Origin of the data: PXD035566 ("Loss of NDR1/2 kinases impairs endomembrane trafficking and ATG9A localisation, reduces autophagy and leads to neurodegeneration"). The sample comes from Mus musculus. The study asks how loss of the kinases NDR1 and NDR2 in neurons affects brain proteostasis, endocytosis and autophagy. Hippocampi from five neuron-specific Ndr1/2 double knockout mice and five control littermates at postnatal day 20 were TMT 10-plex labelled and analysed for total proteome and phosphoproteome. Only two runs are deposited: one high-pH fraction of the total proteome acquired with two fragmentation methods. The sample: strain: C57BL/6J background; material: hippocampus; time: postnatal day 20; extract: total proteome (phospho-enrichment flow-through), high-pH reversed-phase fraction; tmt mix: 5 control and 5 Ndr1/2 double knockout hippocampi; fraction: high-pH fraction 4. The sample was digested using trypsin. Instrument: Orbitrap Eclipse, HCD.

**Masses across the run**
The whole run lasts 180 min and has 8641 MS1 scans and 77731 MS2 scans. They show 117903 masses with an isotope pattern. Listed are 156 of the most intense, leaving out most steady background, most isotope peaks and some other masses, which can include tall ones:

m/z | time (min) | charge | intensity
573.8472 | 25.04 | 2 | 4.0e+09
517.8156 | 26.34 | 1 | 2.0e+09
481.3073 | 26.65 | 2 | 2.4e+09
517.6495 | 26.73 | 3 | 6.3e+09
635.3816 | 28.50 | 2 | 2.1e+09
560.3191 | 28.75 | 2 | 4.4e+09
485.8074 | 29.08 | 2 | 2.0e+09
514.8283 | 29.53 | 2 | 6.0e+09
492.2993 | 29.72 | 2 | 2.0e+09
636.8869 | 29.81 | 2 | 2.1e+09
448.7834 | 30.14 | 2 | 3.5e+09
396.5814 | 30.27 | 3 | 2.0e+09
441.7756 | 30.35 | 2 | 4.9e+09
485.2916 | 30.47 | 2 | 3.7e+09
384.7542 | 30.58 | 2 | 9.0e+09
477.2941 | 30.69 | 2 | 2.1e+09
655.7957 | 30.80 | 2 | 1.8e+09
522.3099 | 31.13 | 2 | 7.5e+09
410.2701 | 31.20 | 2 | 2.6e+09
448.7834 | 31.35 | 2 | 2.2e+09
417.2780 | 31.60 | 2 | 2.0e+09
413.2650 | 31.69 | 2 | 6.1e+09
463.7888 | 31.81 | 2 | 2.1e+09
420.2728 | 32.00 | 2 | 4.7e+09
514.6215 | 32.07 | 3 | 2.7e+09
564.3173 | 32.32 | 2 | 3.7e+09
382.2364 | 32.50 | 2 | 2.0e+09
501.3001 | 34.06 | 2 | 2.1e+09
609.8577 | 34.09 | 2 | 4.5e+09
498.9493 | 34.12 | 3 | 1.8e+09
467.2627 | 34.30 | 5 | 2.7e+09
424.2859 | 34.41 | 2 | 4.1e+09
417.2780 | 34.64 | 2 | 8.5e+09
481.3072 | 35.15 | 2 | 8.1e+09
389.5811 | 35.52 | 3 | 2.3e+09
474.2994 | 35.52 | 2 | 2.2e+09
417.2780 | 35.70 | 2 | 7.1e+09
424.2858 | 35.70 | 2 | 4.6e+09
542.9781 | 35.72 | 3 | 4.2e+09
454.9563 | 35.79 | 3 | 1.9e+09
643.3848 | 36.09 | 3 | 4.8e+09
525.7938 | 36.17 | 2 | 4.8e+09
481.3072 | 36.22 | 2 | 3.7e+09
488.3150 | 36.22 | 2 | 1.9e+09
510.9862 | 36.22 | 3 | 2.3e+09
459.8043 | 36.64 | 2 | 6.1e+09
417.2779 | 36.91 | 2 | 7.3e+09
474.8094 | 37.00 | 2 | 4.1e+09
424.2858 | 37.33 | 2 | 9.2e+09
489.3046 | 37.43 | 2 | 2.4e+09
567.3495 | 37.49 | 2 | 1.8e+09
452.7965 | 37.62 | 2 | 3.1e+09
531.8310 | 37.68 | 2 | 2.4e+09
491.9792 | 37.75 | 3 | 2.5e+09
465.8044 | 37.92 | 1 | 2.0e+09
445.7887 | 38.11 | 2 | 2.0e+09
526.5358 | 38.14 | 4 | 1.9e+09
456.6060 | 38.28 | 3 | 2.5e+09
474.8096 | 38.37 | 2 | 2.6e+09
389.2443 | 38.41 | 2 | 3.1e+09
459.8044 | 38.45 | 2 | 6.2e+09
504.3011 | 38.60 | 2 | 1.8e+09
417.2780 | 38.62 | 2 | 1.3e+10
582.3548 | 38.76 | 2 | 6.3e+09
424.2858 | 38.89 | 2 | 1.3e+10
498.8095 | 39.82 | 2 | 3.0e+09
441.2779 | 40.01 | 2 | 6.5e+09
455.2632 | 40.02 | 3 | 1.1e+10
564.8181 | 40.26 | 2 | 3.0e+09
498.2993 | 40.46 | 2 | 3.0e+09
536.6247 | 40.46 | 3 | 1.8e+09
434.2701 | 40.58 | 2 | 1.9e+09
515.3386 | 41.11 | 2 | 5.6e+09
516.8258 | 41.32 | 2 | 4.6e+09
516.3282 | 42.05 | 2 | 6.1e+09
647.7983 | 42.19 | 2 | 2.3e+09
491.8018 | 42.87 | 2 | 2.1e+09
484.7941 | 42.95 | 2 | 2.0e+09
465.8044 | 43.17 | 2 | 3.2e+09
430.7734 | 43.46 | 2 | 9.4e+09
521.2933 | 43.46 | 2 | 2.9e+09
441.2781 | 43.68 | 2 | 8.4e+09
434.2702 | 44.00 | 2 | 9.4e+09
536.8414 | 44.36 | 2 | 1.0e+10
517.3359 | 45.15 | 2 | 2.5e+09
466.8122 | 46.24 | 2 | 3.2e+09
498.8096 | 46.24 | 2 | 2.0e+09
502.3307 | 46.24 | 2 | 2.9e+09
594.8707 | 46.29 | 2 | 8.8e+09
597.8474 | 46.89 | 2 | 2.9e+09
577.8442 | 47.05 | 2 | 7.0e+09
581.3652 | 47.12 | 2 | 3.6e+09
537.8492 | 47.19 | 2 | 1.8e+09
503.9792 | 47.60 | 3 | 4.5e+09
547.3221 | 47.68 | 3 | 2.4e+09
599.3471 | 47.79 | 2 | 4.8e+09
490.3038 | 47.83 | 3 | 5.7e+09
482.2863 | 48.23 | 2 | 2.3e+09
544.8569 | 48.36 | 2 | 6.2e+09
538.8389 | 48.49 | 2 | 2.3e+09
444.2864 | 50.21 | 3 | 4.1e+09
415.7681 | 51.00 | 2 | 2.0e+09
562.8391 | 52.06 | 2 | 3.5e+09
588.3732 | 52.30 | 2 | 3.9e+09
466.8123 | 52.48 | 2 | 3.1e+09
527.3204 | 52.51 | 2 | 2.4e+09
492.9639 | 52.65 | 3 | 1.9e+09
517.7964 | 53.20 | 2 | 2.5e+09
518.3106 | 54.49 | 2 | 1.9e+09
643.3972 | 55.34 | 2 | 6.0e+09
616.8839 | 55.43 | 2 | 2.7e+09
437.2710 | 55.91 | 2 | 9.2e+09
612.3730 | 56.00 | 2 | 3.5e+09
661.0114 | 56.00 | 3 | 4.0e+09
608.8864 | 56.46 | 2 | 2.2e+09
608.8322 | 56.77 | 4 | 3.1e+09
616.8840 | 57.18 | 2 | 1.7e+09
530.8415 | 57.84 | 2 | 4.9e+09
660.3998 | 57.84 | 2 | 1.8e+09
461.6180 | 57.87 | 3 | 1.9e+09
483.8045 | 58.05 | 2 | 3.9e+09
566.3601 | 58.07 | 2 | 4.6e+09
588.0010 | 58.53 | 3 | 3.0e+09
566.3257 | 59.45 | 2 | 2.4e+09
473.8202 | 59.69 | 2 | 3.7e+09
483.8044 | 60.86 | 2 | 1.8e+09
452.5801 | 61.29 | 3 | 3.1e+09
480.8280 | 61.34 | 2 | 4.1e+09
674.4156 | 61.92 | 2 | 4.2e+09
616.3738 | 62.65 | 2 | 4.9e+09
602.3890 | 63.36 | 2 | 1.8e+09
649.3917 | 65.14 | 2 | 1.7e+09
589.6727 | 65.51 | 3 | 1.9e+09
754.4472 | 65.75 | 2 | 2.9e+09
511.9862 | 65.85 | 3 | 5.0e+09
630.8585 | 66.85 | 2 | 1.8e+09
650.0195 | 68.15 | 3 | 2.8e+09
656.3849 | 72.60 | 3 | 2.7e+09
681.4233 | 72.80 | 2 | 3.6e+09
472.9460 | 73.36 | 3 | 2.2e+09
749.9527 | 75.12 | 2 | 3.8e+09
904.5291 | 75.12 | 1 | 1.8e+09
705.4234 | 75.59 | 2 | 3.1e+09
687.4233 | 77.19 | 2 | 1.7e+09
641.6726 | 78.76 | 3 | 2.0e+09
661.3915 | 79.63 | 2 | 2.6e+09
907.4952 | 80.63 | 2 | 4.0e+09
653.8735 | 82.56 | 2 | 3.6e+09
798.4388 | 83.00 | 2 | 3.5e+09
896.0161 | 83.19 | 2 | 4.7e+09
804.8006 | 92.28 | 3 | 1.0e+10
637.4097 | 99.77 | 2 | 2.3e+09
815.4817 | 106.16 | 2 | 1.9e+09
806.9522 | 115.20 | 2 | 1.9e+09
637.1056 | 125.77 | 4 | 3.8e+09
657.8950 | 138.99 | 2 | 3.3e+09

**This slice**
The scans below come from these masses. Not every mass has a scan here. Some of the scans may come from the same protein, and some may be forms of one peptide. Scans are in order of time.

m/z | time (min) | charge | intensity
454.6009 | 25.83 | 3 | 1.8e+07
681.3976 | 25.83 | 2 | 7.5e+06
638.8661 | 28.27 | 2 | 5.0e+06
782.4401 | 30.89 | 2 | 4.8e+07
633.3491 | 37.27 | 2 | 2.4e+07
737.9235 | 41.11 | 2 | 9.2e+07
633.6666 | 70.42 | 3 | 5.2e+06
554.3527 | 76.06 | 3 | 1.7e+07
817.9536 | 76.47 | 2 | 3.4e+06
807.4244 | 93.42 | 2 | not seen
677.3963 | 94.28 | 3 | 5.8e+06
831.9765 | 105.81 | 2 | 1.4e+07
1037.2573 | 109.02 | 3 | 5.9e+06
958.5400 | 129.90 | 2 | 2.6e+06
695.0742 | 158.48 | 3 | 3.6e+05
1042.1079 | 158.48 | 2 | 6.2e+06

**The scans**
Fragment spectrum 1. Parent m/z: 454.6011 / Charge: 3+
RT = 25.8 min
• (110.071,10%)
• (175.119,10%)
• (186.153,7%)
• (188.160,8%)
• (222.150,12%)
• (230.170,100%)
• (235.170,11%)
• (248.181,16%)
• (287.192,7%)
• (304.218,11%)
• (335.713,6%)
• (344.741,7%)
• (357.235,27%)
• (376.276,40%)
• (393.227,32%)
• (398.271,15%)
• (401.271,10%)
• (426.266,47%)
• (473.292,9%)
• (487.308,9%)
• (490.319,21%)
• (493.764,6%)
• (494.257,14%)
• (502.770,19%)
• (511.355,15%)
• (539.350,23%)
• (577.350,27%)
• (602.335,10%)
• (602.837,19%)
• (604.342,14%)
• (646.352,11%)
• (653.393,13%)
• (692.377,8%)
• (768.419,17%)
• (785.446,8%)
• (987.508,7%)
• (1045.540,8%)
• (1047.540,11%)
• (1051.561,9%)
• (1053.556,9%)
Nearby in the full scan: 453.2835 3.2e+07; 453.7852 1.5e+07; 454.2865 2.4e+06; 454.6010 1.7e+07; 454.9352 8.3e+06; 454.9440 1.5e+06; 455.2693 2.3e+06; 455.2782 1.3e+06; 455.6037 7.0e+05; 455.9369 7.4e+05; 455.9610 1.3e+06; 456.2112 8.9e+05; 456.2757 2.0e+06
Suggested sequence: [TMT6plex]-GRLNDSNK[TMT6plex], probability 99%
Protein: Cytoskeleton-associated protein 5 (Ckap5, A2AGT5)
Ions assigned: 222.150 b2 2+, 230.170 intact tag, 287.192 b1, 335.713 b4 2+, 376.276 y1, 393.227 b5 2+, 426.266 b2-NH3, 473.292 y2-NH3, 490.319 y2, 493.764 b7 2+, 539.350 b3-NH3, 577.350 y3, 653.393 b4-NH3, 692.377 y4, 768.419 b5-NH3, 785.446 b5

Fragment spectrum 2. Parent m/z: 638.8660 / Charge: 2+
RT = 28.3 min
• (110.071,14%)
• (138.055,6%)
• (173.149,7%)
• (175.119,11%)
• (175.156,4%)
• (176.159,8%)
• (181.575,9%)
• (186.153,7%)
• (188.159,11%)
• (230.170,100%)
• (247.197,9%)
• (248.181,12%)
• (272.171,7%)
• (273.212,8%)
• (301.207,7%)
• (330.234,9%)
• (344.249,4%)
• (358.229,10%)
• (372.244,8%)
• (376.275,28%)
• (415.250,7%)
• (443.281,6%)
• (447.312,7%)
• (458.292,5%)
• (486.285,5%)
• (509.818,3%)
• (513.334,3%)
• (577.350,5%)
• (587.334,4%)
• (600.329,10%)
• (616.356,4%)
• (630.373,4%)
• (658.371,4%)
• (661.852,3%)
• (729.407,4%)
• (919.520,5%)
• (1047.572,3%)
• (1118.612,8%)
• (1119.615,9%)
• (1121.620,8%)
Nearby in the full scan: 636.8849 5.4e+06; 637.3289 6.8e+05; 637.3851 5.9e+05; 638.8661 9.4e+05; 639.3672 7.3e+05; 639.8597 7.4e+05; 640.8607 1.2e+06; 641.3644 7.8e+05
Suggested sequence: [TMT6plex]-AAASGAAGDK[TMT6plex], probability 99%
Protein: Cytoskeleton-associated protein 5 (Ckap5, A2AGT5)
Ions assigned: 230.170 intact tag, 273.212 a1, 301.207 b1, 344.249 a2, 372.244 b2, 376.275 y1, 443.281 b3, 587.334 b5, 630.373 a6, 658.371 b6, 729.407 b7

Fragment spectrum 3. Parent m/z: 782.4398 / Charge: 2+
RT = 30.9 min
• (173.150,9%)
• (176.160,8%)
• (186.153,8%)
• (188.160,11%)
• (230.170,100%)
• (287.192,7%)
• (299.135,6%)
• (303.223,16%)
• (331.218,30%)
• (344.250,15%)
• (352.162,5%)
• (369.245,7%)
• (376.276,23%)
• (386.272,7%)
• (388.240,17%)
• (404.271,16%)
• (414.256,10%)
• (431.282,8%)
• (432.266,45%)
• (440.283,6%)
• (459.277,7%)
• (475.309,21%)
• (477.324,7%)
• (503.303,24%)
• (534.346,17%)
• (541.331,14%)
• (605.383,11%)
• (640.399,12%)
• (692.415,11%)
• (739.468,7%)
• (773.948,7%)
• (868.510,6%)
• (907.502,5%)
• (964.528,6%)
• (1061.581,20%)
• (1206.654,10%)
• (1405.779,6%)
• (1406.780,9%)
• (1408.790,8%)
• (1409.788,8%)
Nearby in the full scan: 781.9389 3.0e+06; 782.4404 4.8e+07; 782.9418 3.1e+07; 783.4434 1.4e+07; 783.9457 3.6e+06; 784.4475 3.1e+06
Suggested sequence: [TMT6plex]-TTAPGGSASAGTK[TMT6plex], probability 99%
Protein: Cytoskeleton-associated protein 5 (Ckap5, A2AGT5)
Ions assigned: 230.170 intact tag, 299.135 int PGGS, 303.223 a1, 331.218 b1, 376.276 y1, 404.271 a2, 414.256 b2-H2O, 432.266 b2, 475.309 a3, 477.324 y2, 503.303 b3, 534.346 y3, 605.383 y4, 692.415 y5, 907.502 y8, 964.528 y9, 1061.581 y10

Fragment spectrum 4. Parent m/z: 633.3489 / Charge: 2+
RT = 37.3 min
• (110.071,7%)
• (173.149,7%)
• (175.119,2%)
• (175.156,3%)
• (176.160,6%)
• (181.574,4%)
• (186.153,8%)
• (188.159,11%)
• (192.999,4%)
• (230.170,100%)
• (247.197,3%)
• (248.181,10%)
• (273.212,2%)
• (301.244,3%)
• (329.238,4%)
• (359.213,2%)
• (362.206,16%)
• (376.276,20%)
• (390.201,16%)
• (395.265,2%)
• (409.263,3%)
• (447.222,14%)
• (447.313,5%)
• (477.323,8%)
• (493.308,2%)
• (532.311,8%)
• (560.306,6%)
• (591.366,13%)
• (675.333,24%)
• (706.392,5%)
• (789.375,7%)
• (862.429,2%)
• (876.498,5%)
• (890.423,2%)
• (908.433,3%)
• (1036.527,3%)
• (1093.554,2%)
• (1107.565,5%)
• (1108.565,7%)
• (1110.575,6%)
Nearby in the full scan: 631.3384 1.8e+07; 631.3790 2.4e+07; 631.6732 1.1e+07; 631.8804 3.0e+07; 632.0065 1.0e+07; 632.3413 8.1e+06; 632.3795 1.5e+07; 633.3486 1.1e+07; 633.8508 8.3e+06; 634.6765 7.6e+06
Suggested sequence: [TMT6plex]-C[Carbamidomethyl]GLDNTK[TMT6plex], probability 99%
Protein: Cytoskeleton-associated protein 5 (Ckap5, A2AGT5)
Ions assigned: 230.170 intact tag, 362.206 a1, 376.276 y1, 390.201 b1, 447.222 b2, 477.323 y2, 532.311 a3, 560.306 b3, 591.366 y3, 675.333 b4, 706.392 y4, 789.375 b5, 862.429 a6, 876.498 y6, 890.423 b6

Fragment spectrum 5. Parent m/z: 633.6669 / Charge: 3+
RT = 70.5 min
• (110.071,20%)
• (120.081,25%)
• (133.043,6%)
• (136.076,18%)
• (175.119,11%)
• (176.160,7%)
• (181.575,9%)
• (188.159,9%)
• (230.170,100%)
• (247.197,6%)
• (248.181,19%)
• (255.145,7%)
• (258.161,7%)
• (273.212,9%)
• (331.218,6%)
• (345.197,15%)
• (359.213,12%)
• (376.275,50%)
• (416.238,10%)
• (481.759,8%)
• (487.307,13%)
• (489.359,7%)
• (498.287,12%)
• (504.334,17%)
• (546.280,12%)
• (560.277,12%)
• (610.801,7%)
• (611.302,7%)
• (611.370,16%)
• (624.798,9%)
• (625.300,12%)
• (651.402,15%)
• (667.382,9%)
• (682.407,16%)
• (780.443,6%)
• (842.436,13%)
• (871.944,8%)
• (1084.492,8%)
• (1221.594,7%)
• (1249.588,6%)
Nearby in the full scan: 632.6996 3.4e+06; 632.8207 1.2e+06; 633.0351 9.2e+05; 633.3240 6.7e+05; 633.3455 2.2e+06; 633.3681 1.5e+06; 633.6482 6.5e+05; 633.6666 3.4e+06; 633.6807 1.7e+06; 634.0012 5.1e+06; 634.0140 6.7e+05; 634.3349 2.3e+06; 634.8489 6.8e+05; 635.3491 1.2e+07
Suggested sequence: [TMT6plex]-ERLAC[Carbamidomethyl]MEEFQK[TMT6plex], probability 99%
Protein: Cytoskeleton-associated protein 5 (Ckap5, A2AGT5)
Ions assigned: 120.081 immonium F, 133.043 immonium C(cam), 230.170 intact tag, 258.161 b2 2+, 331.218 a1, 359.213 b1, 376.275 y1, 487.307 y2-NH3, 498.287 b2-NH3, 504.334 y2, 560.277 b7 2+, 611.370 b3-NH3, 624.798 b8 2+, 625.300 b8 2+ 13C, 651.402 y3, 682.407 b4-NH3, 780.443 y4, 842.436 b5-NH3

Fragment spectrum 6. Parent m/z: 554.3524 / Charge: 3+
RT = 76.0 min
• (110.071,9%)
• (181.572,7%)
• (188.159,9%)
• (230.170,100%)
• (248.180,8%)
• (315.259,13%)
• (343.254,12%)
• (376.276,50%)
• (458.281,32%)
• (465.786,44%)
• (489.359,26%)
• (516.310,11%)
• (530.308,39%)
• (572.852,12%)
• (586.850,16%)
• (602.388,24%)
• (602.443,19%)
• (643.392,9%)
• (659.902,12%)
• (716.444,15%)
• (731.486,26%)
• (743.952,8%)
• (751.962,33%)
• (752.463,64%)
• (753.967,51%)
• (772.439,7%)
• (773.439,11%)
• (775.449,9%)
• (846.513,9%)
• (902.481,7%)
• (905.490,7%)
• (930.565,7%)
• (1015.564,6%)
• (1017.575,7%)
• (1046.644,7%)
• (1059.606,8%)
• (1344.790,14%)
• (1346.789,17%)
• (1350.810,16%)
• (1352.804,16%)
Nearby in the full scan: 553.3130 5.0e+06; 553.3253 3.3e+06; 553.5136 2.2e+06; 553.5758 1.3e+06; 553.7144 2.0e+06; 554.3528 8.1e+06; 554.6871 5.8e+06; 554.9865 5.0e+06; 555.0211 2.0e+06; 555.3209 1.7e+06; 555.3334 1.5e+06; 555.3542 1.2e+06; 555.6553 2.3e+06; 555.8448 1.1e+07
Suggested sequence: [TMT6plex]-LDK[TMT6plex]DEIIK[TMT6plex], probability 99%
Protein: Cytoskeleton-associated protein 5 (Ckap5, A2AGT5)
Ions assigned: 230.170 intact tag, 315.259 a1, 343.254 b1, 376.276 y1, 458.281 b2, 465.786 b4 2+, 489.359 y2, 530.308 b5 2+, 586.850 b6 2+, 602.388 y6 2+, 602.443 y3, 643.392 b7 2+, 659.902 y7 2+, 731.486 y4, 846.513 y5, 930.565 b4, 1059.606 b5

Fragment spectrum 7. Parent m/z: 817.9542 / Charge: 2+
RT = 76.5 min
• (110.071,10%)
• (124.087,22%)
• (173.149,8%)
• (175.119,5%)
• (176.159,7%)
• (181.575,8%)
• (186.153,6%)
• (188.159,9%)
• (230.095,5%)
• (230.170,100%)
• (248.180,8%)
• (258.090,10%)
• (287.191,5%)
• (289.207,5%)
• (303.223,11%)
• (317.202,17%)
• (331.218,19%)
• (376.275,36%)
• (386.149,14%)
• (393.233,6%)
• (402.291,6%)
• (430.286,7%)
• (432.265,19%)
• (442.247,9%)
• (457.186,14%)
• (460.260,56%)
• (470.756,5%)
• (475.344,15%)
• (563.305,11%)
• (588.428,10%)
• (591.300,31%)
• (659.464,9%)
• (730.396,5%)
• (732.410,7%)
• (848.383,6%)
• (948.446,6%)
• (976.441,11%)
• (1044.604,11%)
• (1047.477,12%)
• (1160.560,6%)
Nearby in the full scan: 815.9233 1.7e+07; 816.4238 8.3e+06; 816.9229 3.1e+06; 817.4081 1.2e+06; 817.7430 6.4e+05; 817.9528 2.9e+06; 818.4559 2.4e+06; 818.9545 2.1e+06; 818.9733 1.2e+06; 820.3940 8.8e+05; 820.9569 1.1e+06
Suggested sequence: [TMT6plex]-TEMPC[Carbamidomethyl]QALVK[TMT6plex], probability 99%
Protein: Cytoskeleton-associated protein 5 (Ckap5, A2AGT5)
Ions assigned: 230.095 int PC[Carbamidomethyl]-CO, 230.170 intact tag, 258.090 int PC[Carbamidomethyl], 303.223 a1, 331.218 b1, 376.275 y1, 386.149 int PC[Carbamidomethyl]Q, 432.265 a2, 442.247 b2-H2O, 457.186 int PC[Carbamidomethyl]QA, 460.260 b2, 475.344 y2, 563.305 a3, 588.428 y3, 591.300 b3, 659.464 y4, 848.383 b5, 948.446 a6, 976.441 b6, 1044.604 y7, 1047.477 b7, 1160.560 b8

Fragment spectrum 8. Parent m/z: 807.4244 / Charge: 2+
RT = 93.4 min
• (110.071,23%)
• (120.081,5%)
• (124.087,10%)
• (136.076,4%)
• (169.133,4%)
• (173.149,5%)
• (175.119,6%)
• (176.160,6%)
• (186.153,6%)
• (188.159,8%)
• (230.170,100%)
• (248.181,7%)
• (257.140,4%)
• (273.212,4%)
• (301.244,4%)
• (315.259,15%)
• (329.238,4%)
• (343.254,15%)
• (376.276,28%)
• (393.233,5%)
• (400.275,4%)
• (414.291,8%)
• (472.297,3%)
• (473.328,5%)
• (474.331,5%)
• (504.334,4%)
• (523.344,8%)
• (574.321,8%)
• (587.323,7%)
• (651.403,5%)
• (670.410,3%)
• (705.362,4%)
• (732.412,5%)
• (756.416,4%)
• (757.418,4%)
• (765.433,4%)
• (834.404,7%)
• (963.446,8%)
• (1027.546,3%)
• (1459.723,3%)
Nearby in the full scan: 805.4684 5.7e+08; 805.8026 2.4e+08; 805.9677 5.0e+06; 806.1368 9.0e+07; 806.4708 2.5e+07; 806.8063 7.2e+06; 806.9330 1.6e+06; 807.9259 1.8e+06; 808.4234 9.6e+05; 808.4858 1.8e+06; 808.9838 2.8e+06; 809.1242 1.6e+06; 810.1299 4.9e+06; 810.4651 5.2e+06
Against scan 5, this peptide measures about 285.14 Da lighter. Shared peaks include scan 5's y1, y2 and y3.
Suggested sequence: [TMT6plex]-LAC[Carbamidomethyl]MEEFQK[TMT6plex], probability 99%
Protein: Cytoskeleton-associated protein 5 (Ckap5, A2AGT5)
Ions assigned: 120.081 immonium F, 230.170 intact tag, 315.259 a1, 343.254 b1, 376.276 y1, 414.291 b2, 504.334 y2, 574.321 b3, 651.403 y3, 705.362 b4, 834.404 b5, 963.446 b6

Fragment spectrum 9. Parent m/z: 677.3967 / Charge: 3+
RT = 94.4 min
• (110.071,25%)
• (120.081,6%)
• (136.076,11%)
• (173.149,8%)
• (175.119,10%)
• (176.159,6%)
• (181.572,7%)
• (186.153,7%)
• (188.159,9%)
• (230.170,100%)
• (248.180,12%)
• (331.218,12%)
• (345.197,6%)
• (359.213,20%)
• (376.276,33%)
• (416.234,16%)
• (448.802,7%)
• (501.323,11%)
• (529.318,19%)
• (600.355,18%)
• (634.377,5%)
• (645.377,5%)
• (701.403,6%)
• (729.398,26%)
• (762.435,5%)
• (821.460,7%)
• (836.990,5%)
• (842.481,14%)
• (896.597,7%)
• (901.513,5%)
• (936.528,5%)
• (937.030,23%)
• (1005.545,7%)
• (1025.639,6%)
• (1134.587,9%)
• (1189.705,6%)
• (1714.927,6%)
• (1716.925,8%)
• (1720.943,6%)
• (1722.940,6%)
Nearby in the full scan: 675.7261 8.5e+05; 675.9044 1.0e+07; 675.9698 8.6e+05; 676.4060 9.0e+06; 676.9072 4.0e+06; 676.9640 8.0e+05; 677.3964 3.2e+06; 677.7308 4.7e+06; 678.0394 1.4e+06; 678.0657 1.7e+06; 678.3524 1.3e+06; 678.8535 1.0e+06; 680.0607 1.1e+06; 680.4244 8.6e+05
Suggested sequence: [TMT6plex]-EGLAELYEYK[TMT6plex]K[TMT6plex], probability 99%
Protein: Cytoskeleton-associated protein 5 (Ckap5, A2AGT5)
Ions assigned: 136.076 immonium Y, 230.170 intact tag, 331.218 a1, 359.213 b1, 376.276 y1, 416.234 b2, 448.802 y3 2+, 501.323 a3, 529.318 b3, 600.355 b4, 701.403 a5, 729.398 b5, 842.481 b6, 896.597 y3, 1005.545 b7, 1025.639 y4, 1134.587 b8

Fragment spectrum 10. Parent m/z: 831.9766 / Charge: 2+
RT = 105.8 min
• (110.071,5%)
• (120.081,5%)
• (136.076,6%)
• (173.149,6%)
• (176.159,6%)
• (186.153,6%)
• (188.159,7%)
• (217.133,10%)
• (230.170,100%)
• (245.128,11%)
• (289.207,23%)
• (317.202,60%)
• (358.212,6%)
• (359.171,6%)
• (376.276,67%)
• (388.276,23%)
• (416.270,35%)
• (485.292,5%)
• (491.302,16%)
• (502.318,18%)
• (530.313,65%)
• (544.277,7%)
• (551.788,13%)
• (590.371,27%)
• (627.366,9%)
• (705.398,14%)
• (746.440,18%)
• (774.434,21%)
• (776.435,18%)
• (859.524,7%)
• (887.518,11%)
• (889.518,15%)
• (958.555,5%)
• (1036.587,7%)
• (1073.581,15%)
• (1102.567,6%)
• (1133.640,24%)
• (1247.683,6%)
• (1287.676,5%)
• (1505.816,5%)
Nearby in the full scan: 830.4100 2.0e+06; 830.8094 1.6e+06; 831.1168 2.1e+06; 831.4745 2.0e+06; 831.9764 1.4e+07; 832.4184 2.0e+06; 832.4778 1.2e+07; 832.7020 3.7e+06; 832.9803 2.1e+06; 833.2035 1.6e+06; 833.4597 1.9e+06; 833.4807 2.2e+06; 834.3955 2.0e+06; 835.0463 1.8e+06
Suggested sequence: [TMT6plex]-SVNPFLADVDK[TMT6plex], probability 99%
Protein: Cytoskeleton-associated protein 5 (Ckap5, A2AGT5)
Ions assigned: 120.081 immonium F, 217.133 int PF-CO, 230.170 intact tag, 245.128 int PF, 289.207 a1, 317.202 b1, 358.212 int PFL, 359.171 int NPF, 376.276 y1, 388.276 a2, 416.270 b2, 491.302 y2, 502.318 a3, 530.313 b3, 544.277 int PFLAD, 590.371 y3, 627.366 b4, 705.398 y4, 746.440 a5, 774.434 b5, 776.435 y5, 859.524 a6, 887.518 b6, 889.518 y6, 958.555 b7, 1036.587 y7, 1073.581 b8, 1133.640 y8, 1247.683 y9, 1287.676 b10

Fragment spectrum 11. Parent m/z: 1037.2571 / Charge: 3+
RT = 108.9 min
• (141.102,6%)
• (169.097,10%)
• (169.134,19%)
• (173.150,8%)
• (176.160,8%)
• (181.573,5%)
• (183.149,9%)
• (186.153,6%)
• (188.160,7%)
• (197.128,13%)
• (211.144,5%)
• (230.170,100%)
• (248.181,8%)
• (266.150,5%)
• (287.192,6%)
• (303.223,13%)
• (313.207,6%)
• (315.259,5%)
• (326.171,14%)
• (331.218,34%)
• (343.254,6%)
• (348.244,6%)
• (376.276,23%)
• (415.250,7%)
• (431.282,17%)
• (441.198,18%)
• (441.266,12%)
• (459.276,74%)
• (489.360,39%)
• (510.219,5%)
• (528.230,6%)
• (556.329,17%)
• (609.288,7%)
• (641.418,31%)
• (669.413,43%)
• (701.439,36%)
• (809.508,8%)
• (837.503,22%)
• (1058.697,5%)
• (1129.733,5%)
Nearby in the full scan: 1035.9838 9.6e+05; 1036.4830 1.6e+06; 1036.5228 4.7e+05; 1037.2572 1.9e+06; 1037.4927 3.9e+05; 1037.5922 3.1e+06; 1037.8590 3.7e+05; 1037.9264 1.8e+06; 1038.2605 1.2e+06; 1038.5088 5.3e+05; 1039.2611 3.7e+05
Suggested sequence: [TMT6plex]-TQPIPAPVEDSVSSTIEAK[TMT6plex]PDLK[TMT6plex], probability 90%
Protein: Cytoskeleton-associated protein 5 (Ckap5, A2AGT5)
Ions assigned: 141.102 int PA-CO, 169.097 int PA, 169.134 int PV-CO, 183.149 int PI-CO, 197.128 int PV, 211.144 int PI, 230.170 intact tag, 266.150 int PAP, 303.223 a1, 326.171 int PVE, 331.218 b1, 376.276 y1, 431.282 a2, 441.198 int PVED, 441.266 b2-H2O, 459.276 b2, 489.360 y2, 528.230 int PVEDS, 556.329 b3, 609.288 int PAPVED, 641.418 a4, 669.413 b4, 701.439 y4, 809.508 a6, 837.503 b6, 1058.697 y5, 1129.733 y6

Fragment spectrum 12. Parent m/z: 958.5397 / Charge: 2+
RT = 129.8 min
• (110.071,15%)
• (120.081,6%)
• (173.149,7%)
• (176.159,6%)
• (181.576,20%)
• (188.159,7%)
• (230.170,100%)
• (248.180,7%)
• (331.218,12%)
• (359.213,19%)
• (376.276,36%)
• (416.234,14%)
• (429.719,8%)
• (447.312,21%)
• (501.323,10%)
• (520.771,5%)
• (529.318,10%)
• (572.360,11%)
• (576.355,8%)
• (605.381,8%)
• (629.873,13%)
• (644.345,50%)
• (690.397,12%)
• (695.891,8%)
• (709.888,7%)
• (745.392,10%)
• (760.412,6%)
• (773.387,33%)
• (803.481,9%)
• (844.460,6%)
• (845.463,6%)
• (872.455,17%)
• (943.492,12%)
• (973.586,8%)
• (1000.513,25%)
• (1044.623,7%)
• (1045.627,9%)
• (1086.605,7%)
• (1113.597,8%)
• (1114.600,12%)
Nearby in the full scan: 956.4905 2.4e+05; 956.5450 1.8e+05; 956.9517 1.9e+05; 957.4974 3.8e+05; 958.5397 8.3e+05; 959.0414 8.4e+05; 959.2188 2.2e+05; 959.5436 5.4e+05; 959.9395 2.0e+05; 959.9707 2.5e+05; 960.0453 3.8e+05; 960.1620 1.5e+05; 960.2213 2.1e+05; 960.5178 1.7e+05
Suggested sequence: [TMT6plex]-EGLDEVAGIINEAK[TMT6plex], probability 99%
Protein: Cytoskeleton-associated protein 5 (Ckap5, A2AGT5)
Ions assigned: 230.170 intact tag, 331.218 a1, 359.213 b1, 376.276 y1, 416.234 b2, 447.312 y2, 501.323 a3, 529.318 b3, 576.355 y3, 644.345 b4, 690.397 y4, 745.392 a5, 773.387 b5, 803.481 y5, 844.460 a6, 845.463 a6 13C, 872.455 b6, 943.492 b7, 973.586 y7, 1000.513 b8, 1044.623 y8, 1045.627 y8 13C, 1113.597 b9

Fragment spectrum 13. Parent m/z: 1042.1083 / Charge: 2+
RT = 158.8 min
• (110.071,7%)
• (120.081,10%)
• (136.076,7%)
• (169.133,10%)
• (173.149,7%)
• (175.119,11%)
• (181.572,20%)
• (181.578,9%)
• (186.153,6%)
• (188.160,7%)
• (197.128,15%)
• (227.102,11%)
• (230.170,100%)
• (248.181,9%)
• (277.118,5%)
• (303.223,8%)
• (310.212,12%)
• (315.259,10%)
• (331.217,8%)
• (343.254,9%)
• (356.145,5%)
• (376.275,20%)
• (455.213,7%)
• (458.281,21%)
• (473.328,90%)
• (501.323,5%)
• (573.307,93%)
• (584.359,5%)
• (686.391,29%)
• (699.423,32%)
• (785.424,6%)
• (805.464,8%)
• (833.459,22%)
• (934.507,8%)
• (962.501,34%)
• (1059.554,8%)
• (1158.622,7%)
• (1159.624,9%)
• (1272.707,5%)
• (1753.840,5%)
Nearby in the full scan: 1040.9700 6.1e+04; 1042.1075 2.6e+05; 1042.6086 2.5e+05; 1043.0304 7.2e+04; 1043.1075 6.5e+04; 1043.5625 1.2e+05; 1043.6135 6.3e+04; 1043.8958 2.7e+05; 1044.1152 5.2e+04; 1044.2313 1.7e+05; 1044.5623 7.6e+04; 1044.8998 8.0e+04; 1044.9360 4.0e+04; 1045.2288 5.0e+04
Suggested sequence: [TMT6plex]-LDDIFEPVLIPEPK[TMT6plex], probability 99%
Protein: Cytoskeleton-associated protein 5 (Ckap5, A2AGT5)
Ions assigned: 120.081 immonium F, 169.133 int PV-CO, 197.128 int PV, 227.102 int EP, 230.170 intact tag, 277.118 int FE, 310.212 int PVL, 315.259 a1, 343.254 b1, 376.275 y1, 458.281 b2, 473.328 y2, 573.307 b3, 584.359 y3-H2O, 686.391 b4, 699.423 y4, 805.464 a5, 833.459 b5, 934.507 a6, 962.501 b6, 1059.554 b7, 1158.622 b8, 1159.624 b8 13C

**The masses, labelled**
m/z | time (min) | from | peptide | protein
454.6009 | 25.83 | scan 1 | [TMT6plex]-GRLNDSNK[TMT6plex] | Ckap5
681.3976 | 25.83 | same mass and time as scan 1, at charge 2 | [TMT6plex]-GRLNDSNK[TMT6plex] | Ckap5
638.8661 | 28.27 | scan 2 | [TMT6plex]-AAASGAAGDK[TMT6plex] | Ckap5
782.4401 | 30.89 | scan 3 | [TMT6plex]-TTAPGGSASAGTK[TMT6plex] | Ckap5
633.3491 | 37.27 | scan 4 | [TMT6plex]-C[Carbamidomethyl]GLDNTK[TMT6plex] | Ckap5
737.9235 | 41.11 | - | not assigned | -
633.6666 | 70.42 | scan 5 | [TMT6plex]-ERLAC[Carbamidomethyl]MEEFQK[TMT6plex] | Ckap5
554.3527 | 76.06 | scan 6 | [TMT6plex]-LDK[TMT6plex]DEIIK[TMT6plex] | Ckap5
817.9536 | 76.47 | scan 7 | [TMT6plex]-TEMPC[Carbamidomethyl]QALVK[TMT6plex] | Ckap5
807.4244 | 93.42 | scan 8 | [TMT6plex]-LAC[Carbamidomethyl]MEEFQK[TMT6plex] | Ckap5
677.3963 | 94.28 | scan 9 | [TMT6plex]-EGLAELYEYK[TMT6plex]K[TMT6plex] | Ckap5
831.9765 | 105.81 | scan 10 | [TMT6plex]-SVNPFLADVDK[TMT6plex] | Ckap5
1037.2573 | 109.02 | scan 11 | [TMT6plex]-TQPIPAPVEDSVSSTIEAK[TMT6plex]PDLK[TMT6plex] | Ckap5
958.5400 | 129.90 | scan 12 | [TMT6plex]-EGLDEVAGIINEAK[TMT6plex] | Ckap5
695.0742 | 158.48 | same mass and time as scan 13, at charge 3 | [TMT6plex]-LDDIFEPVLIPEPK[TMT6plex] | Ckap5
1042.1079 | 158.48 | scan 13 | [TMT6plex]-LDDIFEPVLIPEPK[TMT6plex] | Ckap5

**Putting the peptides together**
- Scans 1, 2, 3, 4, 5, 6, 7, 8, 9, 10, 11, 12 and 13: 13 peptides of Cytoskeleton-associated protein 5 (Ckap5, A2AGT5). These scans cover residues 474-484, 521-530, 560-572, 615-625, 633-642, 879-892, 907-914, 1103-1125, 1510-1523, 1605-1612, 1848-1858 and 1946-1952 of its 2032 residues.